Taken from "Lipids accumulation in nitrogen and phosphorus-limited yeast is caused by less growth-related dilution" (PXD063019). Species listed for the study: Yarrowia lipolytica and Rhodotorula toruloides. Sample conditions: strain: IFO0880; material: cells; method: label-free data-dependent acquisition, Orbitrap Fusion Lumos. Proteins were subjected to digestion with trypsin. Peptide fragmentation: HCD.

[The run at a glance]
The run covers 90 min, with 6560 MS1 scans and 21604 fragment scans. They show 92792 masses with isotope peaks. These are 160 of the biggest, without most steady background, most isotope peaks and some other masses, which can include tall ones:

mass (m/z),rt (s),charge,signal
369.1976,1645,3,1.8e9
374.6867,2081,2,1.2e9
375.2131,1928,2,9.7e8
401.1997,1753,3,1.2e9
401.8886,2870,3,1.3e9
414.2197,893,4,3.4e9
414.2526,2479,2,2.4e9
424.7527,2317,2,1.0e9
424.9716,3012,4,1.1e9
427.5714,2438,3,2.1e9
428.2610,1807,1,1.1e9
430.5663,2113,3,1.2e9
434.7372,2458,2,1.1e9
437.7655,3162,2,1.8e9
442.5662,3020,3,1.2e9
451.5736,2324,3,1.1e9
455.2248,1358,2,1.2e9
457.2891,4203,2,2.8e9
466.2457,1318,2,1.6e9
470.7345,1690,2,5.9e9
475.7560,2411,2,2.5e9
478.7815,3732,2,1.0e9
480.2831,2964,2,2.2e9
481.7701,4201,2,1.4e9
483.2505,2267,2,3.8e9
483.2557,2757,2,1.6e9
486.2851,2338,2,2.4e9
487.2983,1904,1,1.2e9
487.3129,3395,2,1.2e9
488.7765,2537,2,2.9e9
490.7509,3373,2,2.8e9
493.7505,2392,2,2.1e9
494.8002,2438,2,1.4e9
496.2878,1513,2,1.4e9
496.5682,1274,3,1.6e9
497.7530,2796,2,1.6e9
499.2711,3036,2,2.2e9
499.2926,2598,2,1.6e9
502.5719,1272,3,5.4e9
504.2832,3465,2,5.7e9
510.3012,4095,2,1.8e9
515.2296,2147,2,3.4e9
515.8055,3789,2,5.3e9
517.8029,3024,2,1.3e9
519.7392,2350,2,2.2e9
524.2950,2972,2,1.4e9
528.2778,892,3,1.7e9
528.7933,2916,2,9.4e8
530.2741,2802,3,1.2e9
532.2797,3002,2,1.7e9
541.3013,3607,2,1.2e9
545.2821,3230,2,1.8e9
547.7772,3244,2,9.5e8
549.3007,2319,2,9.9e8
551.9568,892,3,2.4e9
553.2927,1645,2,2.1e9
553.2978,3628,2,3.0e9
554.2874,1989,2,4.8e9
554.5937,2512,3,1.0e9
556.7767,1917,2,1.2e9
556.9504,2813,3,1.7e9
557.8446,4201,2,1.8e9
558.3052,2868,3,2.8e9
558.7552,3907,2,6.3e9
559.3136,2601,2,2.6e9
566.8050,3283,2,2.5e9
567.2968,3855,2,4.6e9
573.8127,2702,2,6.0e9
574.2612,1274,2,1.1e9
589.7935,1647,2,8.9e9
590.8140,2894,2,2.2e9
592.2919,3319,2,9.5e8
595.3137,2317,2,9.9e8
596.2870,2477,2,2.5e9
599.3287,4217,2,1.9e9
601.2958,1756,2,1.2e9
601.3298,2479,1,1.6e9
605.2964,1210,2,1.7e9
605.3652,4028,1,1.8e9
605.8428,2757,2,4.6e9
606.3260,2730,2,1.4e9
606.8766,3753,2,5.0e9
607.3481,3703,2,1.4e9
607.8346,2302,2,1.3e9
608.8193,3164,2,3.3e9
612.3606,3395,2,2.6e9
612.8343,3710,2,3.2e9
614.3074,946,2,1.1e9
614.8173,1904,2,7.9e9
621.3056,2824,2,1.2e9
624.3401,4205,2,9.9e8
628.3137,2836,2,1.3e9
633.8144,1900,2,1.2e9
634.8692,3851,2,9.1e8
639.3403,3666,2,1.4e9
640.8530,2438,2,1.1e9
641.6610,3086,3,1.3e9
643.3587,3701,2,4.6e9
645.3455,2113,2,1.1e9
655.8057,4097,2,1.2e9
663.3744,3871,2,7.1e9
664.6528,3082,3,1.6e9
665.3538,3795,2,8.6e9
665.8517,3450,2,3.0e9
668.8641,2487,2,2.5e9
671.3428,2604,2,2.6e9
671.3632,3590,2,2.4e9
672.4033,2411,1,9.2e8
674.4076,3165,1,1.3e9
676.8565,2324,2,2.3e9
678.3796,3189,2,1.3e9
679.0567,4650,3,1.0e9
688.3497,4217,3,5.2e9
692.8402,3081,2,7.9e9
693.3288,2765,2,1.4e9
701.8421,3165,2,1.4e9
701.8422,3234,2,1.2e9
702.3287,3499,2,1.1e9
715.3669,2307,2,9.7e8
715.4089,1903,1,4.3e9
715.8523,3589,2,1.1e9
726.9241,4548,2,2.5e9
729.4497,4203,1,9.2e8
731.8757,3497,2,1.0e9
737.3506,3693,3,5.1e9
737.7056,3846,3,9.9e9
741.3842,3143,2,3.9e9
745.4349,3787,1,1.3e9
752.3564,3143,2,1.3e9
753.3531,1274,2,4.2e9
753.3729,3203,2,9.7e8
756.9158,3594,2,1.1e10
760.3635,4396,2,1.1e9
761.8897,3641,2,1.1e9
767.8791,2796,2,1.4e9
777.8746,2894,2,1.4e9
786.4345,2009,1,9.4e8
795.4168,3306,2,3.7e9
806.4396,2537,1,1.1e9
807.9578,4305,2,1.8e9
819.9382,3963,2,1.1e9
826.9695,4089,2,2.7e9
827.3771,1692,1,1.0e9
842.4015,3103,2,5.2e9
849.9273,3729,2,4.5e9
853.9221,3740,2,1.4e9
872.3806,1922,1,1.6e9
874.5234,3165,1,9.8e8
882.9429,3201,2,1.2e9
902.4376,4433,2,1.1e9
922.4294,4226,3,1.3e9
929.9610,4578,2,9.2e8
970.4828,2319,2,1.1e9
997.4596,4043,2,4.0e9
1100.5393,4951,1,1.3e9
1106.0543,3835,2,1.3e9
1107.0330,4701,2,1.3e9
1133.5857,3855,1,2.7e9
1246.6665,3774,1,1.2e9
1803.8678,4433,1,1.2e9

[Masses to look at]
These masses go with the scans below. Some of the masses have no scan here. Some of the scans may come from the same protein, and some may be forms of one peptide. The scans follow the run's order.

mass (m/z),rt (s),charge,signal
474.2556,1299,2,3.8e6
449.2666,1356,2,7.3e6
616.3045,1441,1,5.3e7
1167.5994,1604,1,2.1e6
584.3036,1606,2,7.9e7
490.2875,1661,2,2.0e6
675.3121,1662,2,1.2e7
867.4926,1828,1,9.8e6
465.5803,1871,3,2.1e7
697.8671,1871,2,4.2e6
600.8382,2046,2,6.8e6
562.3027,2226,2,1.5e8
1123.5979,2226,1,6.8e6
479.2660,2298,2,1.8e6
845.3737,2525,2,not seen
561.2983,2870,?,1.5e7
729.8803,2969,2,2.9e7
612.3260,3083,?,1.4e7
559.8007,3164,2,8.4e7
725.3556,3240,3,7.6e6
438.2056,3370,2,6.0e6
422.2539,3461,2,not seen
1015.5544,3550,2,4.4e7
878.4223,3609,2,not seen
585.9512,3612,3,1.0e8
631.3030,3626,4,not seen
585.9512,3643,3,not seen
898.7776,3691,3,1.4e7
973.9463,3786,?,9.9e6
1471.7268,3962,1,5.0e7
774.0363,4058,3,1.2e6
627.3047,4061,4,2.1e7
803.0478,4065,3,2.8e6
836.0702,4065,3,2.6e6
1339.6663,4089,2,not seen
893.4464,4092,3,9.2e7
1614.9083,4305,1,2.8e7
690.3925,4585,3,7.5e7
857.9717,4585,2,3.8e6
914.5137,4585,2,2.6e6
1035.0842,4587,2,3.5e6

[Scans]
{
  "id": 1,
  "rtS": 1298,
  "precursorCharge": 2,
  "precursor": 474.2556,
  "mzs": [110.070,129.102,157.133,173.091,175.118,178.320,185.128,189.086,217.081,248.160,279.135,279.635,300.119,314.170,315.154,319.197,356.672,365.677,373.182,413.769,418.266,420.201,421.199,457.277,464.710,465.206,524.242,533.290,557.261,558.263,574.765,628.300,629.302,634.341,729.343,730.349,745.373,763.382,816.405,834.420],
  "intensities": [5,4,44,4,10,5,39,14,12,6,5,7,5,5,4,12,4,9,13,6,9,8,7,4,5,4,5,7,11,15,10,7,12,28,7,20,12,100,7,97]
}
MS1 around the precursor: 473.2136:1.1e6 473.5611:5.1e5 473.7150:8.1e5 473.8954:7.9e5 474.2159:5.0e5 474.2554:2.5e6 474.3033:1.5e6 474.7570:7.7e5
Leading candidate: IAETDVATK
Confidence: firm, 99%
From: BY PROTMAP: gi|472587754|gb|EMS25250.1| plasma membrane protein [Rhodosporidium toruloides NP11] gi|647398814|emb|CDR43048.1| RHTO0S07e07294g1_1 [Rhodosporidium toruloides] (FGENESH: predicted gene_7.234, A0A0K3CGC3)
Assigned peaks:
129.102,y(1)-H2O
157.133,a(2)
173.091,internal-AT
185.128,b(2)
189.086,internal-TD-CO
217.081,internal-TD
248.160,y(2)
314.170,b(3)
319.197,y(3)
418.266,y(4)
533.290,y(5)
634.341,y(6)
745.373,y(7)-H2O
763.382,y(7)
816.405,y(8)-H2O
834.420,y(8)

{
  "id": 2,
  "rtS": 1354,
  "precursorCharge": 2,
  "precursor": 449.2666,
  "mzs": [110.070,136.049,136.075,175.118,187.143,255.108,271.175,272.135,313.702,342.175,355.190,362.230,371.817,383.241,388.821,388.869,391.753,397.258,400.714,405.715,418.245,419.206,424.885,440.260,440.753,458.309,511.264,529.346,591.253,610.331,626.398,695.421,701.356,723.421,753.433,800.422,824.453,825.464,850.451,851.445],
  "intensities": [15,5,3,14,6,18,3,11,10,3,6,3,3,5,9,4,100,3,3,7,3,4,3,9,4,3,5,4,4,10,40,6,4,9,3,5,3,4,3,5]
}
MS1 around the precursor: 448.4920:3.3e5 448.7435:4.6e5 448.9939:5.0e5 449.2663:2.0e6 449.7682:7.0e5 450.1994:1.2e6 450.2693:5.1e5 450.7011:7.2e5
Leading candidate: DRPAAVLR
Confidence: firm, 98%
From: BOD1/SHG1 domain-containing protein (AAT19DRAFT_13054, A0A2T0ADF3)
Assigned peaks:
175.118,y(1)
255.108,b(2)-NH3
271.175,y(2)-NH3
272.135,b(2)
313.702,y(6) 2+
383.241,y(7)-NH3 2+
391.753,y(7) 2+
440.260,p-H2O 2+
440.753,p-NH3 2+
458.309,y(4)
511.264,b(5)
529.346,y(5)
610.331,b(6)
626.398,y(6)
695.421,a(7)
723.421,b(7)

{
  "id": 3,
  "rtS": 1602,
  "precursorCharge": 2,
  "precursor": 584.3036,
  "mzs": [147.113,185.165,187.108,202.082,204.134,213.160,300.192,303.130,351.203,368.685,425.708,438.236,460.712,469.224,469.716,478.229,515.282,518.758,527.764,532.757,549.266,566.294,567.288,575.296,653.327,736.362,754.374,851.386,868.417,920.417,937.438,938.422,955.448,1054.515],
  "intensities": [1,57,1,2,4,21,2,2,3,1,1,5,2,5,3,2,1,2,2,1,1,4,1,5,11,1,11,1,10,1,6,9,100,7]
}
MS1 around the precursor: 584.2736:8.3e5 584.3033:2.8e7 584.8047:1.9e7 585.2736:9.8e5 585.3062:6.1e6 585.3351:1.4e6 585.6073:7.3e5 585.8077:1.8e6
Leading candidate: LVSNTSQSFGK
Confidence: firm, 99%
From: tRNA (guanine(10)-N(2))-methyltransferase (AAT19DRAFT_13997, A0A2T0AAF0)
Assigned peaks:
147.113,y(1)
185.165,a(2)
187.108,y(2)-NH3
202.082,internal-SN
204.134,y(2)
213.160,b(2)
300.192,b(3)
303.130,internal-SNT
351.203,y(3)
368.685,y(7)-H2O 2+
425.708,y(8)-H2O 2+
438.236,y(4)
469.224,y(9)-H2O 2+
469.716,y(9)-NH3 2+
478.229,y(9) 2+
515.282,b(5)
518.758,y(10)-H2O 2+
527.764,y(10) 2+
549.266,y(5)-NH3
566.294,y(5)
575.296,p-H2O 2+
653.327,y(6)
736.362,y(7)-H2O
754.374,y(7)
851.386,y(8)-NH3
868.417,y(8)
937.438,y(9)-H2O
938.422,y(9)-NH3
955.448,y(9)
1054.515,y(10)

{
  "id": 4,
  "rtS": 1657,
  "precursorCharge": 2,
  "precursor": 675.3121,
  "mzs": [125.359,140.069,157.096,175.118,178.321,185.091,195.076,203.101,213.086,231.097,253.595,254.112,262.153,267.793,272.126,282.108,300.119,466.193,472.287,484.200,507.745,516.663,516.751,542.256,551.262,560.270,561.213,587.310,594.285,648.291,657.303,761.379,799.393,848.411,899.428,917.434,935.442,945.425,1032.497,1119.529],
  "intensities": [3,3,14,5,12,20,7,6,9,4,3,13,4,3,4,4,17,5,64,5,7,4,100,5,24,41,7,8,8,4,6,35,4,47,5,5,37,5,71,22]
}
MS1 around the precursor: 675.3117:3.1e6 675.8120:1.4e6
Leading candidate: ETSPSSSSDPLSR
Confidence: firm, 99%
From: Nucleus protein (AAT19DRAFT_16226, A0A2T0A645)
Assigned peaks:
157.096,internal-SP-CO
175.118,y(1)
185.091,internal-SP
203.101,a(2)
213.086,b(2)-H2O
231.097,b(2)
254.112,internal-SPS-H2O
262.153,y(2)
272.126,internal-SPS
300.119,b(3)-H2O
472.287,y(4)
484.200,b(5)-H2O
507.745,y(10)-H2O 2+
516.751,y(10) 2+
551.262,y(11)-H2O 2+
560.270,y(11) 2+
561.213,internal-PSSSSD
587.310,y(5)
761.379,y(7)
848.411,y(8)
917.434,y(9)-H2O
935.442,y(9)
1032.497,y(10)
1119.529,y(11)

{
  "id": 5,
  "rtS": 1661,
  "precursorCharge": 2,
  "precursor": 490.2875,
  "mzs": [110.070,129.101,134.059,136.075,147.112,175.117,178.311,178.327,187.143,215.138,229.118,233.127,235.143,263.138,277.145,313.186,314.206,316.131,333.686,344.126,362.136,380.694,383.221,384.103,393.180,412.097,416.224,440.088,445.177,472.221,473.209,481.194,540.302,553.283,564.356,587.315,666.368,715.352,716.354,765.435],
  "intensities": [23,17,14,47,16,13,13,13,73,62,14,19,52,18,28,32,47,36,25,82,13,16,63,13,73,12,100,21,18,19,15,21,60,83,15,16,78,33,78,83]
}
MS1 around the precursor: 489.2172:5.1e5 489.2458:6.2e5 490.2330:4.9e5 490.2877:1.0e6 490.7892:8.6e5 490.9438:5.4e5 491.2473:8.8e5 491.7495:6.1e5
Leading candidate: TLVIHPGSR
Confidence: good, 85%
From: Nucleus protein (AAT19DRAFT_16226, A0A2T0A645)
Assigned peaks:
110.070,imm H
175.117,y(1)
187.143,a(2)
215.138,b(2)
277.145,y(5) 2+
314.206,b(3)
333.686,y(6) 2+
383.221,y(7) 2+
416.224,y(4)
553.283,y(5)
564.356,b(5)
666.368,y(6)
765.435,y(7)

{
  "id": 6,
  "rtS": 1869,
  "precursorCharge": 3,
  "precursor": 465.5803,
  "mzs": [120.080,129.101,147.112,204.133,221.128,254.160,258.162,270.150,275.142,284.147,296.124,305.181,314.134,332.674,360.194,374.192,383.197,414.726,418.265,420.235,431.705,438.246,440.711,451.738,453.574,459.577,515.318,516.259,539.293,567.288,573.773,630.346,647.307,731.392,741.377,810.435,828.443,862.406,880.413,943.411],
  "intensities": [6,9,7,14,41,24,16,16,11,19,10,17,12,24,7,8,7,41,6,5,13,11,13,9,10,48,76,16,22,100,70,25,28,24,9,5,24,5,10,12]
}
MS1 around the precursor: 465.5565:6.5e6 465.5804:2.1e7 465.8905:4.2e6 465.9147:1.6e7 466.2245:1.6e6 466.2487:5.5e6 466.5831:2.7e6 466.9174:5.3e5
Leading candidate: PRPSEPTDPLSAK
Confidence: firm, 99%
From: Nucleus protein (AAT19DRAFT_16226, A0A2T0A645)
Assigned peaks:
129.101,y(1)-H2O
147.112,y(1)
254.160,b(2)
258.162,y(5) 2+
275.142,b(5)-H2O 2+
284.147,b(5) 2+
296.124,internal-PSE-H2O
305.181,y(3)
314.134,internal-PSE
332.674,b(6) 2+
374.192,b(7)-H2O 2+
383.197,b(7) 2+
414.726,y(8) 2+
418.265,y(4)
420.235,b(4)-H2O
431.705,b(8)-H2O 2+
438.246,b(4)
440.711,b(8) 2+
459.577,p-H2O 3+
515.318,y(5)
539.293,a(5)
567.288,b(5)
630.346,y(6)
731.392,y(7)
810.435,y(8)-H2O
828.443,y(8)
862.406,b(8)-H2O
880.413,b(8)

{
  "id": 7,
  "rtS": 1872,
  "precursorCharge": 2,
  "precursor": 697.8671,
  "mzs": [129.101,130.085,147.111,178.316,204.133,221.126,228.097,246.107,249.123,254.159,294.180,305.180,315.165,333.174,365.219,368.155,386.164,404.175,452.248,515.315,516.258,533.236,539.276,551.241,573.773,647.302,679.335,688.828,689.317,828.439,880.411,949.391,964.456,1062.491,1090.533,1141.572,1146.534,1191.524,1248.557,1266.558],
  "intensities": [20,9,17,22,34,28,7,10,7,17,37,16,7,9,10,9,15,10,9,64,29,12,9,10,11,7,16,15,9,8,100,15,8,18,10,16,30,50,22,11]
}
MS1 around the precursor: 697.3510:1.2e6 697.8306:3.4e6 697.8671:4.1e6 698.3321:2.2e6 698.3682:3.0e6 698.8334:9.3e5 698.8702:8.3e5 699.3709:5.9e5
The same neutral mass as scan 6, at another charge and at about the same time. Recurring here: scan 6's b(2), b(8), y(1), y(3), y(5) and y(8).
Leading candidate: PRPSEPTDPLSAK
Confidence: good, 85%
From: Nucleus protein (AAT19DRAFT_16226, A0A2T0A645)
Assigned peaks:
129.101,y(1)-H2O
130.085,y(1)-NH3
147.111,y(1)
254.159,b(2)
305.180,y(3)
515.315,y(5)
647.302,b(6)-NH3
828.439,y(8)
880.411,b(8)
1090.533,b(10)
1141.572,y(11)

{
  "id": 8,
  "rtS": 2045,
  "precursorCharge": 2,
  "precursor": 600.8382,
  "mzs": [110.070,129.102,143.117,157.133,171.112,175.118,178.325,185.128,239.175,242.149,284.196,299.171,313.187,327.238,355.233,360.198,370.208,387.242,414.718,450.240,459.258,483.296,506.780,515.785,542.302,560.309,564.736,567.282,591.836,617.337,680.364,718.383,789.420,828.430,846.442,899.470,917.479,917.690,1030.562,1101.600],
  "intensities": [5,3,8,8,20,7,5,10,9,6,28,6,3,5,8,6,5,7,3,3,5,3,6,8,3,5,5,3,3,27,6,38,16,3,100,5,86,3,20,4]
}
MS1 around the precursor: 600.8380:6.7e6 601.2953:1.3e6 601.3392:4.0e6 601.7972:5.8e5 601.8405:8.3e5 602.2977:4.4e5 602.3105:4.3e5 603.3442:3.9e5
Leading candidate: VAIAGATGTVGQR
Confidence: firm, 99%
From: Aspartate-semialdehyde dehydrogenase (FGENESH: predicted gene_12.232, A0A0K3CSP2)
Assigned peaks:
143.117,a(2)
157.133,internal-AI-CO
171.112,b(2)
175.118,y(1)
185.128,internal-AI
242.149,internal-IAG
284.196,b(3)
313.187,internal-AIAG
327.238,a(4)
355.233,b(4)
360.198,y(3)
414.718,y(9)-H2O 2+
450.240,y(10)-H2O 2+
483.296,b(6)
506.780,y(11)-H2O 2+
515.785,y(11) 2+
542.302,y(5)-H2O
560.309,y(5)
591.836,p-H2O 2+
617.337,y(6)
718.383,y(7)
789.420,y(8)
828.430,y(9)-H2O
846.442,y(9)
899.470,y(10)-H2O
917.479,y(10)
1030.562,y(11)
1101.600,y(12)

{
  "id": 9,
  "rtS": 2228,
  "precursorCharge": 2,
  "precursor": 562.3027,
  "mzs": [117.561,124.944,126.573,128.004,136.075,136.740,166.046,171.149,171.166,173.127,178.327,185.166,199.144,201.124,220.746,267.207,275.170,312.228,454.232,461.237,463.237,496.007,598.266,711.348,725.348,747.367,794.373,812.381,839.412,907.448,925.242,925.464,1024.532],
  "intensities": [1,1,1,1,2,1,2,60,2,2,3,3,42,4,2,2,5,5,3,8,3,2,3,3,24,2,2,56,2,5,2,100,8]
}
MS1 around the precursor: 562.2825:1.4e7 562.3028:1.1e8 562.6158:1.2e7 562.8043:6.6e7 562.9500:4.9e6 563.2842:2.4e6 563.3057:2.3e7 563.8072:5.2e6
Leading candidate: VVLSYTGEGAK
Confidence: firm, 99%
From: Homoserine kinase (RHTO0S_04e05952g, A0A061AVZ6)
Assigned peaks:
136.075,imm Y
171.149,a(2)
199.144,b(2)
201.124,y(2)-NH3
275.170,y(3)
312.228,b(3)
454.232,y(9)-H2O 2+
461.237,y(5)
463.237,y(9) 2+
725.348,y(7)
794.373,y(8)-H2O
812.381,y(8)
907.448,y(9)-H2O
925.464,y(9)
1024.532,y(10)
Looks chimeric with: AHLM[Oxidation]EIQVNGGSVADK, 3+, precursor 562.28. Ions: b(5) 598.266, b(6) 711.348, y(8) 747.367, b(7) 839.412

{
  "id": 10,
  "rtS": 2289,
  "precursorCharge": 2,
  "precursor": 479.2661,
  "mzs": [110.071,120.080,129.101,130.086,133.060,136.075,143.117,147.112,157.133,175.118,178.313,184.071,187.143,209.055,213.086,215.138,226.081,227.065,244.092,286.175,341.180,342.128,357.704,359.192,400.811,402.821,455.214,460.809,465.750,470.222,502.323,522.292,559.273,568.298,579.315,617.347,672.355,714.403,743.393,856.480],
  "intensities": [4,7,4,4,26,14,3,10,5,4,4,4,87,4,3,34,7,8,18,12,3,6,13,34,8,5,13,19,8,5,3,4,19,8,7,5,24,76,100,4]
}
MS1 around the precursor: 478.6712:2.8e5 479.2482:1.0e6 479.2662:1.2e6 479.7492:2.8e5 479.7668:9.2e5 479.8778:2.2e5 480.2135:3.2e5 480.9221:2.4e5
Leading candidate: TLALAEPDK
Confidence: firm, 99%
From: Nitrilase (FGENESH: predicted gene_5.23, A0A0K3CDF5)
Assigned peaks:
129.101,y(1)-H2O
130.086,y(1)-NH3
147.112,y(1)
187.143,a(2)
213.086,internal-PD
215.138,b(2)
286.175,b(3)
341.180,y(3)-H2O
342.128,internal-EPD
359.192,y(3)
470.222,y(4)-H2O
559.273,y(5)
672.355,y(6)
743.393,y(7)
856.480,y(8)

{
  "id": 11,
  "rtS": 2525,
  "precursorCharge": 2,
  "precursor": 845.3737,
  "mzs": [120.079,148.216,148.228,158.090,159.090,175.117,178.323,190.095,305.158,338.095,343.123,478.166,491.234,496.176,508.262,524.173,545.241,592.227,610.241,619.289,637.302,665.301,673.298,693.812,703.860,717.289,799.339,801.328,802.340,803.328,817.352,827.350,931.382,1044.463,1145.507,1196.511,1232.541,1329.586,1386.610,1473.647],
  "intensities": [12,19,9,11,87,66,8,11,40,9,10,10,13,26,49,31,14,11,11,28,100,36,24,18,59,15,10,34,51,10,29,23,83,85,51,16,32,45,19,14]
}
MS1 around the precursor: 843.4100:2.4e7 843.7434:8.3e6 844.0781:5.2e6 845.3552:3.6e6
Leading candidate: ESSGPSTLEEQC[Nethylmaleimide]AAR
Confidence: firm, 99%
From: Proteophosphoglycan ppg4 (FGENESH: predicted gene_8.232, A0A0K3CMV7)
Assigned peaks:
158.090,y(1)-NH3
175.117,y(1)
343.123,b(4)-H2O
545.241,y(4)
665.301,y(11) 2+
673.298,y(5)
693.812,y(12) 2+
802.340,y(6)
931.382,y(7)
1044.463,y(8)
1145.507,y(9)
1232.541,y(10)
1329.586,y(11)
1386.610,y(12)
1473.647,y(13)

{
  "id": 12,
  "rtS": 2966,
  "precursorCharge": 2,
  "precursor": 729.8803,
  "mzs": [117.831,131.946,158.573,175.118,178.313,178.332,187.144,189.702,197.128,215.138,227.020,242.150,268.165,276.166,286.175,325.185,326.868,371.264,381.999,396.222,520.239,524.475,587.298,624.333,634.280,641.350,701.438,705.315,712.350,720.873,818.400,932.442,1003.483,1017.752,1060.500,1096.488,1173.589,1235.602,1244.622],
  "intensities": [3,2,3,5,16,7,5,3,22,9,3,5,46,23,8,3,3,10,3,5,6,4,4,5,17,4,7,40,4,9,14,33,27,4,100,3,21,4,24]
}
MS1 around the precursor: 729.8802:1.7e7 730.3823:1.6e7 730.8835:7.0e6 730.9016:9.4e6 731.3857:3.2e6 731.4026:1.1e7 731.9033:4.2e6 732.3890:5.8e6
Leading candidate: LTALGANLANEDTR
Confidence: firm, 99%
From: Armadillo-type fold (AAT19DRAFT_13860, A0A2T0AA13)
Assigned peaks:
175.118,y(1)
187.144,a(2)
197.128,b(2)-H2O
215.138,b(2)
242.150,internal-ALG
268.165,b(3)-H2O
276.166,y(2)
286.175,b(3)
520.239,y(4)
587.298,y(11) 2+
624.333,b(7)-NH3
634.280,y(5)
705.315,y(6)
720.873,p-H2O 2+
818.400,y(7)
932.442,y(8)
1003.483,y(9)
1060.500,y(10)
1173.589,y(11)
1244.622,y(12)

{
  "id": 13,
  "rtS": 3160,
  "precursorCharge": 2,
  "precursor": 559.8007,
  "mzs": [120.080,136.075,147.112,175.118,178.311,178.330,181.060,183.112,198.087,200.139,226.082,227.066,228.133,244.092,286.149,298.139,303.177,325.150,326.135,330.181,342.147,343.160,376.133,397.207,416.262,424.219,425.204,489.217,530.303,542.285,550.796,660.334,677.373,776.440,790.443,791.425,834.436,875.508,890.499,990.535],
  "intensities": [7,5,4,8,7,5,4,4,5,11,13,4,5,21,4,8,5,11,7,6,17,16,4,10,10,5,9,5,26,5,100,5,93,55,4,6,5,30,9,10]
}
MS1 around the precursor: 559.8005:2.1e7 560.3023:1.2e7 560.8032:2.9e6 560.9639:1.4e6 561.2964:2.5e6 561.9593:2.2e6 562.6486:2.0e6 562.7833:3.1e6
Leading candidate: QDVVFNLQR
Confidence: firm, 99%
From: Homoserine kinase (RHTO0S_04e05952g, A0A061AVZ6)
Assigned peaks:
120.080,imm F
175.118,y(1)
200.139,internal-NL-CO
226.082,b(2)-H2O
227.066,b(2)-NH3
228.133,internal-NL
244.092,b(2)
286.149,y(2)-NH3
303.177,y(2)
325.150,b(3)-H2O
326.135,b(3)-NH3
343.160,b(3)
416.262,y(3)
424.219,b(4)-H2O
425.204,b(4)-NH3
530.303,y(4)
550.796,p-H2O 2+
677.373,y(5)
776.440,y(6)
875.508,y(7)
990.535,y(8)

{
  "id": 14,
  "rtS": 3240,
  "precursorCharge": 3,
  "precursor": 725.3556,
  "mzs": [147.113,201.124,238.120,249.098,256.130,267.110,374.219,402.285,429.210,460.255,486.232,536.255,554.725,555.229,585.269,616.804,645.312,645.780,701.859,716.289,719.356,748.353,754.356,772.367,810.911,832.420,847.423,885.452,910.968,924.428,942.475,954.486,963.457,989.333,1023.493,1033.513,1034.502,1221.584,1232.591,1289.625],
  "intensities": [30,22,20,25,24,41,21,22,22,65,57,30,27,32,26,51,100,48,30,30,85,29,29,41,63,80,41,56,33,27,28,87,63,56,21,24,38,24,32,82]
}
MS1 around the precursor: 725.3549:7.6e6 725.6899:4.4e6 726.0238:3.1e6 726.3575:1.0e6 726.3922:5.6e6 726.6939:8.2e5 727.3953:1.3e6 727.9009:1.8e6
Leading candidate: EHSTVFAIGPTAMGEEDVRK
Confidence: firm, 99%
From: U4/U6 snRNA-associated-splicing factor PRP24 (AAT19DRAFT_11173, A0A2S9ZXG1)
Assigned peaks:
147.113,y(1)
201.124,internal-TV
238.120,internal-GPT-H2O
249.098,b(2)-H2O
256.130,internal-GPT
267.110,b(2)
402.285,y(3)
536.255,b(5)-H2O
616.804,y(11) 2+
645.312,y(12) 2+
701.859,y(13) 2+
719.356,p-H2O 3+
754.356,b(7)-H2O
772.367,b(7)
810.911,y(15) 2+
832.420,y(7)
885.452,b(8)
910.968,y(17) 2+
942.475,b(9)
954.486,y(18) 2+
963.457,y(8)
1034.502,y(9)
1232.591,y(11)
1289.625,y(12)

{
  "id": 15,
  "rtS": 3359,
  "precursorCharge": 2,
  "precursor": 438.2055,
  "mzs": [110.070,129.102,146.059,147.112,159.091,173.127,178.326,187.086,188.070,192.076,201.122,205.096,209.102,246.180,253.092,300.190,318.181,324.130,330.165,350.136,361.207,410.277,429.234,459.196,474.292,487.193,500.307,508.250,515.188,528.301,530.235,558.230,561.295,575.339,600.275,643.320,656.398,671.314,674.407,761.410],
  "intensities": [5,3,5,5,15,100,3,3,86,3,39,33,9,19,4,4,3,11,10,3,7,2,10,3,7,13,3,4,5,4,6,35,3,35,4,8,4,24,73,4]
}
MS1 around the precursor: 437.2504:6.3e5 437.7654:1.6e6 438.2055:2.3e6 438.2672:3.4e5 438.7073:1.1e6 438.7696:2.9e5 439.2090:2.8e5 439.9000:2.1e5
Leading candidate: AHDYALW
Confidence: firm, 98%
From: U4/U6 snRNA-associated-splicing factor PRP24 (AAT19DRAFT_11173, A0A2S9ZXG1)
Assigned peaks:
110.070,imm H
159.091,imm W
187.086,y(1)-H2O
205.096,y(1)
209.102,b(2)
318.181,y(2)
324.130,b(3)
350.136,internal-DYA
459.196,a(4)
487.193,b(4)
530.235,a(5)
558.230,b(5)
643.320,a(6)
671.314,b(6)

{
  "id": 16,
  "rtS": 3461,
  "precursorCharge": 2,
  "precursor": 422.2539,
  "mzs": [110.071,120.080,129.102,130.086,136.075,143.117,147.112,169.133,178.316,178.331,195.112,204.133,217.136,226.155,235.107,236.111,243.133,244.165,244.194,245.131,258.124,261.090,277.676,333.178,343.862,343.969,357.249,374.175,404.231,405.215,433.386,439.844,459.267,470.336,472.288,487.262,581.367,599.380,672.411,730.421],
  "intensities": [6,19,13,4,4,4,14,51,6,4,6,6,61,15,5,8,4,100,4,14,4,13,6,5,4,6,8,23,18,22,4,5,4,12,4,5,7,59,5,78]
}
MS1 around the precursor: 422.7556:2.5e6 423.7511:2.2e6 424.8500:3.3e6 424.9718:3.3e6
Leading candidate: IMELLPK
Confidence: firm, 99%
From: Armadillo-type fold (AAT19DRAFT_13860, A0A2T0AA13)
Assigned peaks:
129.102,y(1)-H2O
130.086,y(1)-NH3
147.112,y(1)
217.136,a(2)
226.155,y(2)-H2O
243.133,internal-EL
244.165,y(2)
245.131,b(2)
261.090,internal-ME
357.249,y(3)
374.175,b(3)
459.267,a(4)
470.336,y(4)
487.262,b(4)
581.367,y(5)-H2O
599.380,y(5)
730.421,y(6)

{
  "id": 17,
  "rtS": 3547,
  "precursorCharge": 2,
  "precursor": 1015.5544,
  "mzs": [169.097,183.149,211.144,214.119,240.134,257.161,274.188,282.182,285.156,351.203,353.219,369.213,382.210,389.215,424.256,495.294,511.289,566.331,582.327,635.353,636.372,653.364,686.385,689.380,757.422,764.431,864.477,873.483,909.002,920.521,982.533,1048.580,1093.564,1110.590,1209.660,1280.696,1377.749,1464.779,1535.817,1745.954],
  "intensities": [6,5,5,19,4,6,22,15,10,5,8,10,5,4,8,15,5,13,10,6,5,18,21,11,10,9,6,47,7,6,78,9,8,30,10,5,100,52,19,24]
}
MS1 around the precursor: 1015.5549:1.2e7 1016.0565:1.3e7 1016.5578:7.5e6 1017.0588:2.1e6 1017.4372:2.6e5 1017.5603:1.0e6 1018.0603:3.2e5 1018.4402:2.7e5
Leading candidate: AAAAPLASPAVQPGAAPTVDVR
Confidence: firm, 99%
From: Nucleus protein (AAT19DRAFT_16226, A0A2T0A645)
Assigned peaks:
169.097,internal-AP
183.149,internal-PL-CO
211.144,internal-PL
214.119,b(3)
240.134,internal-AAP
257.161,y(2)-NH3
274.188,y(2)
282.182,internal-APL
285.156,b(4)
353.219,internal-AAPL
369.213,internal-PLAS
382.210,b(5)
389.215,y(3)
495.294,b(6)
566.331,b(7)
635.353,b(8)-H2O
653.364,b(8)
686.385,y(6)
689.380,y(14) 2+
757.422,y(7)
864.477,y(18)-H2O 2+
873.483,y(18) 2+
909.002,y(19) 2+
920.521,b(11)
982.533,y(10)
1048.580,b(12)
1093.564,y(11)-NH3
1110.590,y(11)
1209.660,y(12)
1280.696,y(13)
1377.749,y(14)
1464.779,y(15)
1535.817,y(16)
1745.954,y(18)

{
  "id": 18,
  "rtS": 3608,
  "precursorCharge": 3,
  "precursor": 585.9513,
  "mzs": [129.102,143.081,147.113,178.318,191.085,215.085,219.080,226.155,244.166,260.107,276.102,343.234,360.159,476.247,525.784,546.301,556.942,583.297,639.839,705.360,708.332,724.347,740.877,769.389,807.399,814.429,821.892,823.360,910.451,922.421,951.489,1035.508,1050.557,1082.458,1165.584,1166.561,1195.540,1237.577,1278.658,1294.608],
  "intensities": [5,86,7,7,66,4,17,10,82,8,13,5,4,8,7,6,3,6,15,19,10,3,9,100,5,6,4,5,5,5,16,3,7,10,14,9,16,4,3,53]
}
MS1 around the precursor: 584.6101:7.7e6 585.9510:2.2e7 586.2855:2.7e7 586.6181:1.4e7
Leading candidate: SMGAMIDVHDNELVPK
Confidence: firm, 99%
From: Armadillo-type fold (AAT19DRAFT_13860, A0A2T0AA13)
Assigned peaks:
129.102,y(1)-H2O
147.113,y(1)
191.085,a(2)
219.080,b(2)
226.155,y(2)-H2O
244.166,y(2)
260.107,internal-MGA
276.102,b(3)
343.234,y(3)
360.159,internal-MID
476.247,y(8) 2+
525.784,y(9) 2+
556.942,y(15) 3+
583.297,y(10) 2+
639.839,y(11) 2+
705.360,y(12) 2+
740.877,y(13) 2+
769.389,y(14) 2+
814.429,y(7)
951.489,y(8)
1050.557,y(9)
1165.584,y(10)

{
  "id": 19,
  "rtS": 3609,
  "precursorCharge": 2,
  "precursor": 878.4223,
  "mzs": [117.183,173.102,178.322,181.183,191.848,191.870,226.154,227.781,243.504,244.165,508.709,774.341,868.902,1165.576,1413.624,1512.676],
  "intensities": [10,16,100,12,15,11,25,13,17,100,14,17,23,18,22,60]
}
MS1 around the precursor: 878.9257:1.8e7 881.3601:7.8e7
Leading candidate: SMGAMIDVHDNELVPK
Confidence: tentative, 60%
From: Armadillo-type fold (AAT19DRAFT_13860, A0A2T0AA13), if the peptide is right
Assigned peaks:
226.154,y(2)-H2O
244.165,y(2)
1165.576,y(10)
1413.624,b(13)
1512.676,b(14)

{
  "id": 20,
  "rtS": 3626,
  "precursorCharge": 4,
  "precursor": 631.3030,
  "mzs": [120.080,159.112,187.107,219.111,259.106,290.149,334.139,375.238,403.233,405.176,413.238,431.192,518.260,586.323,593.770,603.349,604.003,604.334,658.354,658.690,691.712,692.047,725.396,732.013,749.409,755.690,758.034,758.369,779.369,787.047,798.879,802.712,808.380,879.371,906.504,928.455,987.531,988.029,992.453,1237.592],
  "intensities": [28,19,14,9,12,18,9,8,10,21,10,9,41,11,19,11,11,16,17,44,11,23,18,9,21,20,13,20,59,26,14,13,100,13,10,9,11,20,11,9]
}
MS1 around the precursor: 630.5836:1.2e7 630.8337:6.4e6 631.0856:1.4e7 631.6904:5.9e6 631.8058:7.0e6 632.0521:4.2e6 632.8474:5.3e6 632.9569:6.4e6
Leading candidate: VSAAC[Nethylmaleimide]NRVPVVDGHLEC[Nethylmaleimide]M[Oxidation]SIR
Confidence: good, 90%
From: Aspartate-semialdehyde dehydrogenase (FGENESH: predicted gene_12.232, A0A0K3CSP2)
Assigned peaks:
159.112,a(2)
187.107,b(2)
375.238,y(3)
593.770,y(9) 2+
732.013,y(17) 3+
755.690,y(18) 3+
779.369,y(19) 3+
798.879,y(13) 2+
808.380,y(20) 3+
879.371,y(6)
928.455,y(7)-CH4SO
992.453,y(7)

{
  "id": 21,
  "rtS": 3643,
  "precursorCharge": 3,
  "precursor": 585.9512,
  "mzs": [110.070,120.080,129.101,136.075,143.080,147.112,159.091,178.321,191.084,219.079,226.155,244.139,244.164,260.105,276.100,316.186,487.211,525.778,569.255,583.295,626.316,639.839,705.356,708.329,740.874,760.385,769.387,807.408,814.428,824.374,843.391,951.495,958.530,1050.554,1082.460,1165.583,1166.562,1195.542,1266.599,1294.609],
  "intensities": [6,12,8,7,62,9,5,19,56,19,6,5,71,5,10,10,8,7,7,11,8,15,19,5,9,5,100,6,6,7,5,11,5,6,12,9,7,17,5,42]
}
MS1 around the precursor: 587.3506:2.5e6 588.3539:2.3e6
The same precursor as scan 18. The peaks in common include scan 18's y(9), y(9) 2+, y(10), y(10) 2+, y(11) 2+, y(12) 2+, y(13) 2+ and y(14) 2+.
Leading candidate: SMGAMIDVHDNELVPK
Confidence: firm, 99%
From: Armadillo-type fold (AAT19DRAFT_13860, A0A2T0AA13)
Assigned peaks:
110.070,imm H
129.101,y(1)-H2O
147.112,y(1)
191.084,a(2)
219.079,b(2)
226.155,y(2)-H2O
244.164,y(2)
260.105,internal-MGA
276.100,b(3)
525.778,y(9) 2+
583.295,y(10) 2+
639.839,y(11) 2+
705.356,y(12) 2+
740.874,y(13) 2+
760.385,y(14)-H2O 2+
769.387,y(14) 2+
814.428,y(7)
951.495,y(8)
1050.554,y(9)
1165.583,y(10)

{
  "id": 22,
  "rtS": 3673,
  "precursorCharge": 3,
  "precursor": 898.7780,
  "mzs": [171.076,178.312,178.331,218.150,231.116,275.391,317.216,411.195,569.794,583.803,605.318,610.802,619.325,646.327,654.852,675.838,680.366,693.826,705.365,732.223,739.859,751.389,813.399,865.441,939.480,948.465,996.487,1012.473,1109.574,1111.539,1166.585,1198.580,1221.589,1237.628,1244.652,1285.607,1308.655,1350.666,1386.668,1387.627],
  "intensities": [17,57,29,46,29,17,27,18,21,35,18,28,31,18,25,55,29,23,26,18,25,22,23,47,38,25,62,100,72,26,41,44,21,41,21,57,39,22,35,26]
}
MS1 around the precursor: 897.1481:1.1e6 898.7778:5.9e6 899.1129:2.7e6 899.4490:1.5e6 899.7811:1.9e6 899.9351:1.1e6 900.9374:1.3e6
Leading candidate: MVVLSHNTNIGAATSSVM[Oxidation]NAEYAVAK
Confidence: firm, 99%
From: Aspartate-semialdehyde dehydrogenase (FGENESH: predicted gene_12.232, A0A0K3CSP2)
Assigned peaks:
218.150,y(2)
231.116,b(2)
317.216,y(3)
583.803,b(11) 2+
610.802,b(12)-NH3 2+
619.325,b(12) 2+
646.327,b(13)-NH3 2+
654.852,b(13) 2+
680.366,y(6)
693.826,y(13) 2+
705.365,b(14) 2+
751.389,y(7)
865.441,y(8)
948.465,y(19)-H2O 2+
996.487,b(9)
1012.473,y(9)
1109.574,b(10)
1111.539,y(10)
1166.585,b(11)
1198.580,y(11)
1237.628,b(12)
1285.607,y(12)
1308.655,b(13)
1386.668,y(13)

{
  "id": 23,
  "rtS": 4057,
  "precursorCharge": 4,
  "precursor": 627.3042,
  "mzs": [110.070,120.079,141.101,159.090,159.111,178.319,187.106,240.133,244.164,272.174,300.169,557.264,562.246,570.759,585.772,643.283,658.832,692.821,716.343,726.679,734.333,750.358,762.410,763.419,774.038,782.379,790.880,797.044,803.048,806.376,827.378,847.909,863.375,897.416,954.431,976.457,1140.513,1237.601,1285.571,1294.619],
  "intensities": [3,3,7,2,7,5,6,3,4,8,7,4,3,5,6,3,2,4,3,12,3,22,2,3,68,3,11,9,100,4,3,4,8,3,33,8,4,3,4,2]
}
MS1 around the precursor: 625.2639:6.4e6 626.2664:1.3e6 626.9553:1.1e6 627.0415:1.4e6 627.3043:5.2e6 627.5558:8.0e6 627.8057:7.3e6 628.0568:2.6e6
Relative to scan 20, the neutral mass is about 16.00 Da lighter. The peaks in common include that scan's b(2). Shifted by that mass, divided by the ion's charge: that scan's y(6) to 863.375, y(7) to 976.457, y(9) 2+ to 585.772, y(13) 2+ to 790.880, y(17) 3+ to 726.679.
Leading candidate: VSAAC[Nethylmaleimide]NRVPVVDGHLEC[Nethylmaleimide]MSIR
Confidence: firm, 99%
From: Aspartate-semialdehyde dehydrogenase (FGENESH: predicted gene_12.232, A0A0K3CSP2)
Assigned peaks:
110.070,imm H
159.111,a(2)
187.106,b(2)
240.133,b(3)-H2O
557.264,y(8) 2+
585.772,y(9) 2+
643.283,y(10) 2+
692.821,y(11) 2+
726.679,y(17) 3+
734.333,y(5)
750.358,y(18) 3+
774.038,y(19) 3+
790.880,y(13) 2+
803.048,y(20) 3+
827.378,b(7)
863.375,y(6)
976.457,y(7)
1285.571,y(10)

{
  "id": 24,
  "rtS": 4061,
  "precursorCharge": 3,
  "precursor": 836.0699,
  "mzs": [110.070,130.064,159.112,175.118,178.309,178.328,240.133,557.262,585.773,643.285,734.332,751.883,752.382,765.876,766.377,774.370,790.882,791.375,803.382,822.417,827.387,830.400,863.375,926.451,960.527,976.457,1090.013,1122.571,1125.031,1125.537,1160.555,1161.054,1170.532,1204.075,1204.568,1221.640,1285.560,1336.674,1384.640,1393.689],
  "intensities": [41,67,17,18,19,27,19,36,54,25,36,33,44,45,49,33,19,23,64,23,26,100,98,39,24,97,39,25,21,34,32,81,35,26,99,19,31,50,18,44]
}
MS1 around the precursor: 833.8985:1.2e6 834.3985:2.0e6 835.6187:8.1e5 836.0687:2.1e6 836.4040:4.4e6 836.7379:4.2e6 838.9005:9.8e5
The same neutral mass as scan 23, in a different charge state and at about the same time. The peaks in common include scan 23's y(5), y(6), y(7), y(8) 2+, y(9) 2+, y(10), y(10) 2+ and y(13) 2+.
Leading candidate: VSAAC[Nethylmaleimide]NRVPVVDGHLEC[Nethylmaleimide]MSIR
Confidence: firm, 99%
From: Aspartate-semialdehyde dehydrogenase (FGENESH: predicted gene_12.232, A0A0K3CSP2)
Assigned peaks:
110.070,imm H
159.112,a(2)
175.118,y(1)
240.133,b(3)-H2O
557.262,y(8) 2+
585.773,y(9) 2+
643.285,y(10) 2+
734.332,y(5)
765.876,b(14) 2+
766.377,b(14) 2+ iso1
790.882,y(13) 2+
822.417,b(15) 2+
827.387,b(7)
830.400,p-NH3 3+
863.375,y(6)
926.451,b(8)
976.457,y(7)
1122.571,b(10)
1125.031,y(18) 2+
1125.537,y(18) 2+ iso1
1160.555,y(19) 2+
1161.054,y(19) 2+ iso1
1170.532,y(9)
1204.075,y(20) 2+
1221.640,b(11)
1285.560,y(10)
1336.674,b(12)
1384.640,y(11)
1393.689,b(13)

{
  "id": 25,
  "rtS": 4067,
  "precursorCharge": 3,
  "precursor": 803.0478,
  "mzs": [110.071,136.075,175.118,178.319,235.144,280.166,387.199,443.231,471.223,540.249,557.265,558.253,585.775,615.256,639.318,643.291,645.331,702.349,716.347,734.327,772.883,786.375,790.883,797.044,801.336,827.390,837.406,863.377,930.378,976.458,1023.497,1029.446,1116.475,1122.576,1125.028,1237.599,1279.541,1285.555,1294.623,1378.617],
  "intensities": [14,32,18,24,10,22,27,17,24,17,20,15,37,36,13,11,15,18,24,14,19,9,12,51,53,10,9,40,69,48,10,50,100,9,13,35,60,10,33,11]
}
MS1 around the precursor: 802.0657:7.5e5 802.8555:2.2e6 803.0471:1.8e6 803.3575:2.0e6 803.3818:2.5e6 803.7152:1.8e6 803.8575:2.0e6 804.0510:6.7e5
Against scan 23, this peptide measures about 99.07 Da lighter. Recurring here: scan 23's y(5), y(6), y(7), y(8) 2+, y(9) 2+, y(10), y(10) 2+ and y(13) 2+.
Leading candidate: SAAC[Nethylmaleimide]NRVPVVDGHLEC[Nethylmaleimide]MSIR
Confidence: firm, 99%
From: Aspartate-semialdehyde dehydrogenase (FGENESH: predicted gene_12.232, A0A0K3CSP2)
Assigned peaks:
110.071,imm H
175.118,y(1)
557.265,y(8) 2+
585.775,y(9) 2+
643.291,y(10) 2+
716.347,b(13) 2+
734.327,y(5)
772.883,b(14) 2+
790.883,y(13) 2+
797.044,p-H2O 3+
827.390,b(7)
837.406,b(15) 2+
863.377,y(6)
976.458,y(7)
1023.497,b(9)
1122.576,b(10)
1125.028,y(18) 2+
1237.599,b(11)
1285.555,y(10)
1294.623,b(12)

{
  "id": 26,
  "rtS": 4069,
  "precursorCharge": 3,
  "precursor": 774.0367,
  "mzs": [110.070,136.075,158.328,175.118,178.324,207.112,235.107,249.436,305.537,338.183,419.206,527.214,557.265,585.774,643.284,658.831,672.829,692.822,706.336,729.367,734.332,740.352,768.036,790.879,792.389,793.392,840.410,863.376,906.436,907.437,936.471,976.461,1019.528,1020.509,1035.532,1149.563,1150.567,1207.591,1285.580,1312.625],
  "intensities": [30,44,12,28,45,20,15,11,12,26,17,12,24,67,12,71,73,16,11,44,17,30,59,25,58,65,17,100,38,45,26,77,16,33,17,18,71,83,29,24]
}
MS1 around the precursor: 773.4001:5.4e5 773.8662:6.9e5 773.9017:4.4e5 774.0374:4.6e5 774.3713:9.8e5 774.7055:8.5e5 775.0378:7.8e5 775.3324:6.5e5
Against scan 25, the neutral mass is about 87.03 Da lighter. Shared peaks include scan 25's y(5), y(6), y(7), y(8) 2+, y(9) 2+, y(10), y(10) 2+ and y(13) 2+. Shifted by that mass: that scan's b(7) to 740.352 (b(6) here), b(9) to 936.471 (b(8) here), b(10) to 1035.532 (b(9) here), b(11) to 1150.567 (b(10) here), b(12) to 1207.591 (b(11) here).
Leading candidate: AAC[Nethylmaleimide]NRVPVVDGHLEC[Nethylmaleimide]MSIR
Confidence: firm, 99%
From: Aspartate-semialdehyde dehydrogenase (FGENESH: predicted gene_12.232, A0A0K3CSP2)
Assigned peaks:
110.070,imm H
175.118,y(1)
419.206,b(7) 2+
557.265,y(8) 2+
585.774,y(9) 2+
643.284,y(10) 2+
672.829,b(12) 2+
692.822,y(11) 2+
729.367,b(13) 2+
734.332,y(5)
740.352,b(6)
768.036,p-H2O 3+
790.879,y(13) 2+
840.410,y(14) 2+
863.376,y(6)
936.471,b(8)
976.461,y(7)
1035.532,b(9)
1150.567,b(10)
1207.591,b(11)
1285.580,y(10)

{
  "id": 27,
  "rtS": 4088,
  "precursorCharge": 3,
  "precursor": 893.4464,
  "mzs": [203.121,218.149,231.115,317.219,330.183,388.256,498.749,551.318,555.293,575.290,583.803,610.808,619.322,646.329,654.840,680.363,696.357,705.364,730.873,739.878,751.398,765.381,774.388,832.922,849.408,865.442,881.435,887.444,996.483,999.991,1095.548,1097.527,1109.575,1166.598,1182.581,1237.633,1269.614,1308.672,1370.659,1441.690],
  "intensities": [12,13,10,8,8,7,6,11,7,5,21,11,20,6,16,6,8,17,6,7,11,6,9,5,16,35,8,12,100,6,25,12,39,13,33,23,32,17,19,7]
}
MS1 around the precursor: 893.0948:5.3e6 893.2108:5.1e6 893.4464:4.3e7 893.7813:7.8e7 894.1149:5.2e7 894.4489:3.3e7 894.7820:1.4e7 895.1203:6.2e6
Relative to scan 22, the neutral mass is about 15.99 Da lighter. Recurring here: that scan's b(13), b(13) 2+, b(14) 2+, y(2), y(3), y(6), y(7) and y(8). Moved by the same mass: scan 22's y(10) to 1095.548, y(11) to 1182.581, y(12) to 1269.614, y(13) to 1370.659.
Leading candidate: MVVLSHNTNIGAATSSVMNAEYAVAK
Confidence: firm, 99%
From: Aspartate-semialdehyde dehydrogenase (FGENESH: predicted gene_12.232, A0A0K3CSP2)
Assigned peaks:
203.121,a(2)
218.149,y(2)
231.115,b(2)
317.219,y(3)
330.183,b(3)
388.256,y(4)
498.749,b(9) 2+
551.318,y(5)
555.293,b(10) 2+
575.290,b(11)-NH3 2+
583.803,b(11) 2+
610.808,b(12)-NH3 2+
619.322,b(12) 2+
646.329,b(13)-NH3 2+
654.840,b(13) 2+
680.363,y(6)
696.357,b(14)-H2O 2+
705.364,b(14) 2+
739.878,b(15)-H2O 2+
751.398,y(7)
832.922,b(17)-H2O 2+
865.442,y(8)
887.444,p-H2O 3+
999.991,b(20) 2+
1095.548,y(10)
1109.575,b(10)
1166.598,b(11)
1182.581,y(11)
1237.633,b(12)
1269.614,y(12)
1308.672,b(13)
1370.659,y(13)
1441.690,y(14)

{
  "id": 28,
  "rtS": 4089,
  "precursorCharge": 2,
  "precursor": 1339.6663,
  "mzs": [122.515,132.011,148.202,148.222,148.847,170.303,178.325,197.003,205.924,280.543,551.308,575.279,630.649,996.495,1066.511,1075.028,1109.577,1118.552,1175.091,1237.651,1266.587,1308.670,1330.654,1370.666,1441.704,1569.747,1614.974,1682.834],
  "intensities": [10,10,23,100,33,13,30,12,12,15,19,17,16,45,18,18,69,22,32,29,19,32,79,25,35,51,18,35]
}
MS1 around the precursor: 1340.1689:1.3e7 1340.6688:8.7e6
The same neutral mass as scan 27, at another charge and at about the same time. Recurring here: that scan's b(10), b(12), b(13), y(5), y(13) and y(14).
Leading candidate: MVVLSHNTNIGAATSSVMNAEYAVAK
Confidence: good, 90%
From: Aspartate-semialdehyde dehydrogenase (FGENESH: predicted gene_12.232, A0A0K3CSP2)
Assigned peaks:
551.308,y(5)
996.495,b(9)
1066.511,y(21)-NH3 2+
1075.028,y(21) 2+
1109.577,b(10)
1118.552,y(22) 2+
1175.091,y(23) 2+
1237.651,b(12)
1308.670,b(13)
1330.654,p-H2O 2+
1370.666,y(13)
1441.704,y(14)
1569.747,y(16)
1682.834,b(17)

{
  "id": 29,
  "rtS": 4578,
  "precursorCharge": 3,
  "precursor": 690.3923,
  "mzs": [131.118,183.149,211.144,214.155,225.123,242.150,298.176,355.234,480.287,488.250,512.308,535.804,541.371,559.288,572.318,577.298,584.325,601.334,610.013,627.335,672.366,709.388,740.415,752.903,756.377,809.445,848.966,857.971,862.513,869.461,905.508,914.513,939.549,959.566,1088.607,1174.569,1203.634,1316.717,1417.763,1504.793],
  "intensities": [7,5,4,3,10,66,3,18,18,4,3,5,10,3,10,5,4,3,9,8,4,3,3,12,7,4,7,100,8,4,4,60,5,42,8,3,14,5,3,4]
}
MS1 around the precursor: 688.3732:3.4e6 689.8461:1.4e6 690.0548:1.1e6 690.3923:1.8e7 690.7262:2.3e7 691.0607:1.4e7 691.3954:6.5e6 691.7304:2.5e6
Leading candidate: IQLPLSTLDEPPSHPLLAK
Confidence: firm, 99%
From: Arylamine N-acetyltransferase 1 (FGENESH: predicted gene_7.465, A0A0K3CES0)
Assigned peaks:
183.149,internal-LP-CO
211.144,internal-LP
214.155,a(2)
225.123,b(2)-NH3
242.150,b(2)
298.176,internal-PLS
355.234,b(3)
480.287,y(9) 2+
512.308,internal-PLSTL
535.804,y(10)-H2O 2+
541.371,y(5)
572.318,y(16) 3+
610.013,y(17) 3+
627.335,internal-PLSTLD
709.388,y(13) 2+
752.903,y(14) 2+
809.445,y(15) 2+
848.966,y(16)-H2O 2+
857.971,y(16) 2+
862.513,y(8)
905.508,y(17)-H2O 2+
914.513,y(17) 2+
959.566,y(9)
1088.607,y(10)
1203.634,y(11)
1316.717,y(12)
1417.763,y(13)
1504.793,y(14)

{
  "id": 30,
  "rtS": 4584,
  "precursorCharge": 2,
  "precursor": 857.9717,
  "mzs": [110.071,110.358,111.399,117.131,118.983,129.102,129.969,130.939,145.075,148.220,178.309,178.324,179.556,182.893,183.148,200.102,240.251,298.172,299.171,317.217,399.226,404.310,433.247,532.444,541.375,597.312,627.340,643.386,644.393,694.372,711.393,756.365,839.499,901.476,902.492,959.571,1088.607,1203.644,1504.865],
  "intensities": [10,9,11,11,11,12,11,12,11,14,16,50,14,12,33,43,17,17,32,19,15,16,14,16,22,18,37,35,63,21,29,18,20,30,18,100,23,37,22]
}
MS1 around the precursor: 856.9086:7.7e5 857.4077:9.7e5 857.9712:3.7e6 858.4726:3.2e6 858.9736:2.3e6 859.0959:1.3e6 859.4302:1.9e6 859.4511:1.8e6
Relative to scan 29, this peptide measures about 354.23 Da lighter. The two peak together, so the shorter may have broken off the longer in the ion source. Recurring here: scan 29's y(5), y(9), y(10) and y(11).
Leading candidate: PLSTLDEPPSHPLLAK
Confidence: good, 90%
From: Arylamine N-acetyltransferase 1 (FGENESH: predicted gene_7.465, A0A0K3CES0)
Assigned peaks:
110.071,imm H
129.102,y(1)-H2O
183.148,a(2)
298.172,b(3)
399.226,b(4)
541.375,y(5)
627.340,b(6)
959.571,y(9)
1088.607,y(10)
1203.644,y(11)

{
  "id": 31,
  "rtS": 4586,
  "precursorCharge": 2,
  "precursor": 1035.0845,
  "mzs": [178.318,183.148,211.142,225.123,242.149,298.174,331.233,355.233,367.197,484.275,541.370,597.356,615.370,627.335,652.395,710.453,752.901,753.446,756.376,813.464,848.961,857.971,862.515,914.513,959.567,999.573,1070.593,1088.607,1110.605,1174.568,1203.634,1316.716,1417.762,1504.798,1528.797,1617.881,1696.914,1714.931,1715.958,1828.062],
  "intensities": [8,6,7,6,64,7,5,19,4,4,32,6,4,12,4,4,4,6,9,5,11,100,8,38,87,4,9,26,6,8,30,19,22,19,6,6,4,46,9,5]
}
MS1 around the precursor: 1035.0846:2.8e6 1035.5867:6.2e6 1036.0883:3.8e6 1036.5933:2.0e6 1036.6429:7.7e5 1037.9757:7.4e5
Same neutral mass as scan 29, in a different charge state and at about the same time. The peaks in common include scan 29's y(10), y(11), y(12), y(13), y(14), y(14) 2+, y(16) 2+ and y(17) 2+.
Leading candidate: IQLPLSTLDEPPSHPLLAK
Confidence: firm, 99%
From: Arylamine N-acetyltransferase 1 (FGENESH: predicted gene_7.465, A0A0K3CES0)
Assigned peaks:
183.148,internal-LP-CO
211.142,internal-LP
225.123,b(2)-NH3
242.149,b(2)
298.174,internal-PLS
331.233,y(3)
355.233,b(3)
541.370,y(5)
627.335,internal-PLSTLD
652.395,b(6)
752.901,y(14) 2+
753.446,b(7)
848.961,y(16)-H2O 2+
857.971,y(16) 2+
862.515,y(8)
914.513,y(17) 2+
959.567,y(9)
1070.593,y(10)-H2O
1088.607,y(10)
1110.605,b(10)
1203.634,y(11)
1316.716,y(12)
1417.762,y(13)
1504.798,y(14)
1528.797,b(14)
1617.881,y(15)
1696.914,y(16)-H2O
1714.931,y(16)

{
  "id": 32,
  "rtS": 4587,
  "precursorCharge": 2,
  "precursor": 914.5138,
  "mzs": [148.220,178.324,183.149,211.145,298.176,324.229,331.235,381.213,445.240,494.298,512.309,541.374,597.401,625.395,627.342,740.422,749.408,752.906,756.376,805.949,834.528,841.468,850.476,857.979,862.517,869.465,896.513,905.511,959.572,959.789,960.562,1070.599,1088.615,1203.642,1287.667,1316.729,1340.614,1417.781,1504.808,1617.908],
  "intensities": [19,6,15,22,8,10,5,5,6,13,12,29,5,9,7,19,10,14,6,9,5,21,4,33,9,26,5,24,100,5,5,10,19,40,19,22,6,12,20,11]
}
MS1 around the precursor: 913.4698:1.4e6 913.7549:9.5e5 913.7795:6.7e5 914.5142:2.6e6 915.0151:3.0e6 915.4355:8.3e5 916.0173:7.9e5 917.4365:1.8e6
Compared with scan 30, this peptide measures about 113.08 Da heavier. The two peak together, so the shorter may have broken off the longer in the ion source. Recurring here: scan 30's y(5), y(9), y(10) and y(11). Shifted by that mass: scan 30's b(4) to 512.309 (b(5) here), b(6) to 740.422 (b(7) here).
Leading candidate: LPLSTLDEPPSHPLLAK
Confidence: firm, 99%
From: Arylamine N-acetyltransferase 1 (FGENESH: predicted gene_7.465, A0A0K3CES0)
Assigned peaks:
183.149,a(2)
211.145,b(2)
298.176,internal-PLS
324.229,b(3)
331.235,y(3)
494.298,b(5)-H2O
512.309,b(5)
541.374,y(5)
597.401,a(6)
625.395,b(6)
627.342,internal-PLSTLD
740.422,b(7)
749.408,b(14) 2+
752.906,y(14) 2+
805.949,b(15) 2+
841.468,b(16) 2+
857.979,y(16) 2+
862.517,y(8)
869.465,b(8)
905.511,p-H2O 2+
959.572,y(9)
1070.599,y(10)-H2O
1088.615,y(10)
1203.642,y(11)
1287.667,b(12)
1316.729,y(12)
1417.781,y(13)
1504.808,y(14)

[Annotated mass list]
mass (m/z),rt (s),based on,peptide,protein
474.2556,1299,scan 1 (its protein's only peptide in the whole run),IAETDVATK,BY PROTMAP: gi|472587754|gb|EMS25250.1| plasma membrane protein [Rhodosporidium toruloides NP11] gi|647398814|emb|CDR43048.1| RHTO0S07e07294g1_1 [Rhodosporidium toruloides] (A0A0K3CGC3) (rests on one peptide)
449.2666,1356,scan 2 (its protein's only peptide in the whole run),DRPAAVLR,BOD1/SHG1 domain-containing protein (A0A2T0ADF3) (rests on one peptide)
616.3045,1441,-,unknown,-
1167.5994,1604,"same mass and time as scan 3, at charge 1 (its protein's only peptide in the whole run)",LVSNTSQSFGK,tRNA (guanine(10)-N(2))-methyltransferase (A0A2T0AAF0) (rests on one peptide)
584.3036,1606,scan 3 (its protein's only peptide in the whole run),LVSNTSQSFGK,tRNA (guanine(10)-N(2))-methyltransferase (A0A2T0AAF0) (rests on one peptide)
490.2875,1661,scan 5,TLVIHPGSR,Nucleus protein (A0A2T0A645)
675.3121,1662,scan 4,ETSPSSSSDPLSR,Nucleus protein (A0A2T0A645)
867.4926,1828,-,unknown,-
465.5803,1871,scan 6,PRPSEPTDPLSAK,Nucleus protein (A0A2T0A645)
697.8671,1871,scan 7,PRPSEPTDPLSAK,Nucleus protein (A0A2T0A645)
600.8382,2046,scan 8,VAIAGATGTVGQR,Aspartate-semialdehyde dehydrogenase (A0A0K3CSP2)
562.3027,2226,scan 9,VVLSYTGEGAK,Homoserine kinase (A0A061AVZ6)
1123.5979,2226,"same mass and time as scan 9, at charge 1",VVLSYTGEGAK,Homoserine kinase (A0A061AVZ6)
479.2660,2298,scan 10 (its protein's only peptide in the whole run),TLALAEPDK,Nitrilase (A0A0K3CDF5) (rests on one peptide)
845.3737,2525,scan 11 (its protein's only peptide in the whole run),ESSGPSTLEEQC[Nethylmaleimide]AAR,Proteophosphoglycan ppg4 (A0A0K3CMV7) (rests on one peptide)
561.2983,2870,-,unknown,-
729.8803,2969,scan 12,LTALGANLANEDTR,Armadillo-type fold (A0A2T0AA13)
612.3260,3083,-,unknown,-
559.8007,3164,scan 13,QDVVFNLQR,Homoserine kinase (A0A061AVZ6)
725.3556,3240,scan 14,EHSTVFAIGPTAMGEEDVRK,U4/U6 snRNA-associated-splicing factor PRP24 (A0A2S9ZXG1)
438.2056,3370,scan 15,AHDYALW,U4/U6 snRNA-associated-splicing factor PRP24 (A0A2S9ZXG1)
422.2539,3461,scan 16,IMELLPK,Armadillo-type fold (A0A2T0AA13)
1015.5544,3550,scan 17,AAAAPLASPAVQPGAAPTVDVR,Nucleus protein (A0A2T0A645)
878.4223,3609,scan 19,SMGAMIDVHDNELVPK (uncertain),"Armadillo-type fold (A0A2T0AA13), if the peptide is right"
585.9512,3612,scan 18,SMGAMIDVHDNELVPK,Armadillo-type fold (A0A2T0AA13)
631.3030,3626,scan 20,VSAAC[Nethylmaleimide]NRVPVVDGHLEC[Nethylmaleimide]M[Oxidation]SIR,Aspartate-semialdehyde dehydrogenase (A0A0K3CSP2)
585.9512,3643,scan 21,SMGAMIDVHDNELVPK,Armadillo-type fold (A0A2T0AA13)
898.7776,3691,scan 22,MVVLSHNTNIGAATSSVM[Oxidation]NAEYAVAK,Aspartate-semialdehyde dehydrogenase (A0A0K3CSP2)
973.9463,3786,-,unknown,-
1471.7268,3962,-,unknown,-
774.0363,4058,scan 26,AAC[Nethylmaleimide]NRVPVVDGHLEC[Nethylmaleimide]MSIR,Aspartate-semialdehyde dehydrogenase (A0A0K3CSP2)
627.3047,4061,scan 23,VSAAC[Nethylmaleimide]NRVPVVDGHLEC[Nethylmaleimide]MSIR,Aspartate-semialdehyde dehydrogenase (A0A0K3CSP2)
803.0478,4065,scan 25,SAAC[Nethylmaleimide]NRVPVVDGHLEC[Nethylmaleimide]MSIR,Aspartate-semialdehyde dehydrogenase (A0A0K3CSP2)
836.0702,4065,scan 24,VSAAC[Nethylmaleimide]NRVPVVDGHLEC[Nethylmaleimide]MSIR,Aspartate-semialdehyde dehydrogenase (A0A0K3CSP2)
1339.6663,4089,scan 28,MVVLSHNTNIGAATSSVMNAEYAVAK,Aspartate-semialdehyde dehydrogenase (A0A0K3CSP2)
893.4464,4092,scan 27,MVVLSHNTNIGAATSSVMNAEYAVAK,Aspartate-semialdehyde dehydrogenase (A0A0K3CSP2)
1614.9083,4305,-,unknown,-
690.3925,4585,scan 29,IQLPLSTLDEPPSHPLLAK,Arylamine N-acetyltransferase 1 (A0A0K3CES0)
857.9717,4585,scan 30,PLSTLDEPPSHPLLAK,Arylamine N-acetyltransferase 1 (A0A0K3CES0)
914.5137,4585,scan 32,LPLSTLDEPPSHPLLAK,Arylamine N-acetyltransferase 1 (A0A0K3CES0)
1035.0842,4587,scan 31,IQLPLSTLDEPPSHPLLAK,Arylamine N-acetyltransferase 1 (A0A0K3CES0)

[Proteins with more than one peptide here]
- Scans 4, 5, 6, 7 and 17: 4 peptides of Nucleus protein (AAT19DRAFT_16226, A0A2T0A645). These scans cover residues 114-135, 255-267 and 685-706 of its 829 residues.
- Scans 8, 20, 22, 23, 24, 25, 26, 27 and 28: 5 peptides of Aspartate-semialdehyde dehydrogenase (FGENESH: predicted gene_12.232, A0A0K3CSP2). These scans cover residues 10-22, 241-261 and 335-360 of its 363 residues.
- Scans 9 and 13: 2 peptides of Homoserine kinase (RHTO0S_04e05952g, A0A061AVZ6). These scans cover residues 55-65 and 246-254 of its 376 residues.
- Scans 12, 16, 18 and 21: 3 peptides of Armadillo-type fold (AAT19DRAFT_13860, A0A2T0AA13). These scans cover residues 270-283 and 446-468 of its 920 residues. Scan 19 may belong here too.
- Scans 14 and 15: 2 peptides of U4/U6 snRNA-associated-splicing factor PRP24 (AAT19DRAFT_11173, A0A2S9ZXG1). These scans cover residues 472-478 and 621-640 of its 1049 residues.
- Scans 29, 30, 31 and 32: 3 peptides of Arylamine N-acetyltransferase 1 (FGENESH: predicted gene_7.465, A0A0K3CES0). These scans cover residues 27-45 of its 346 residues.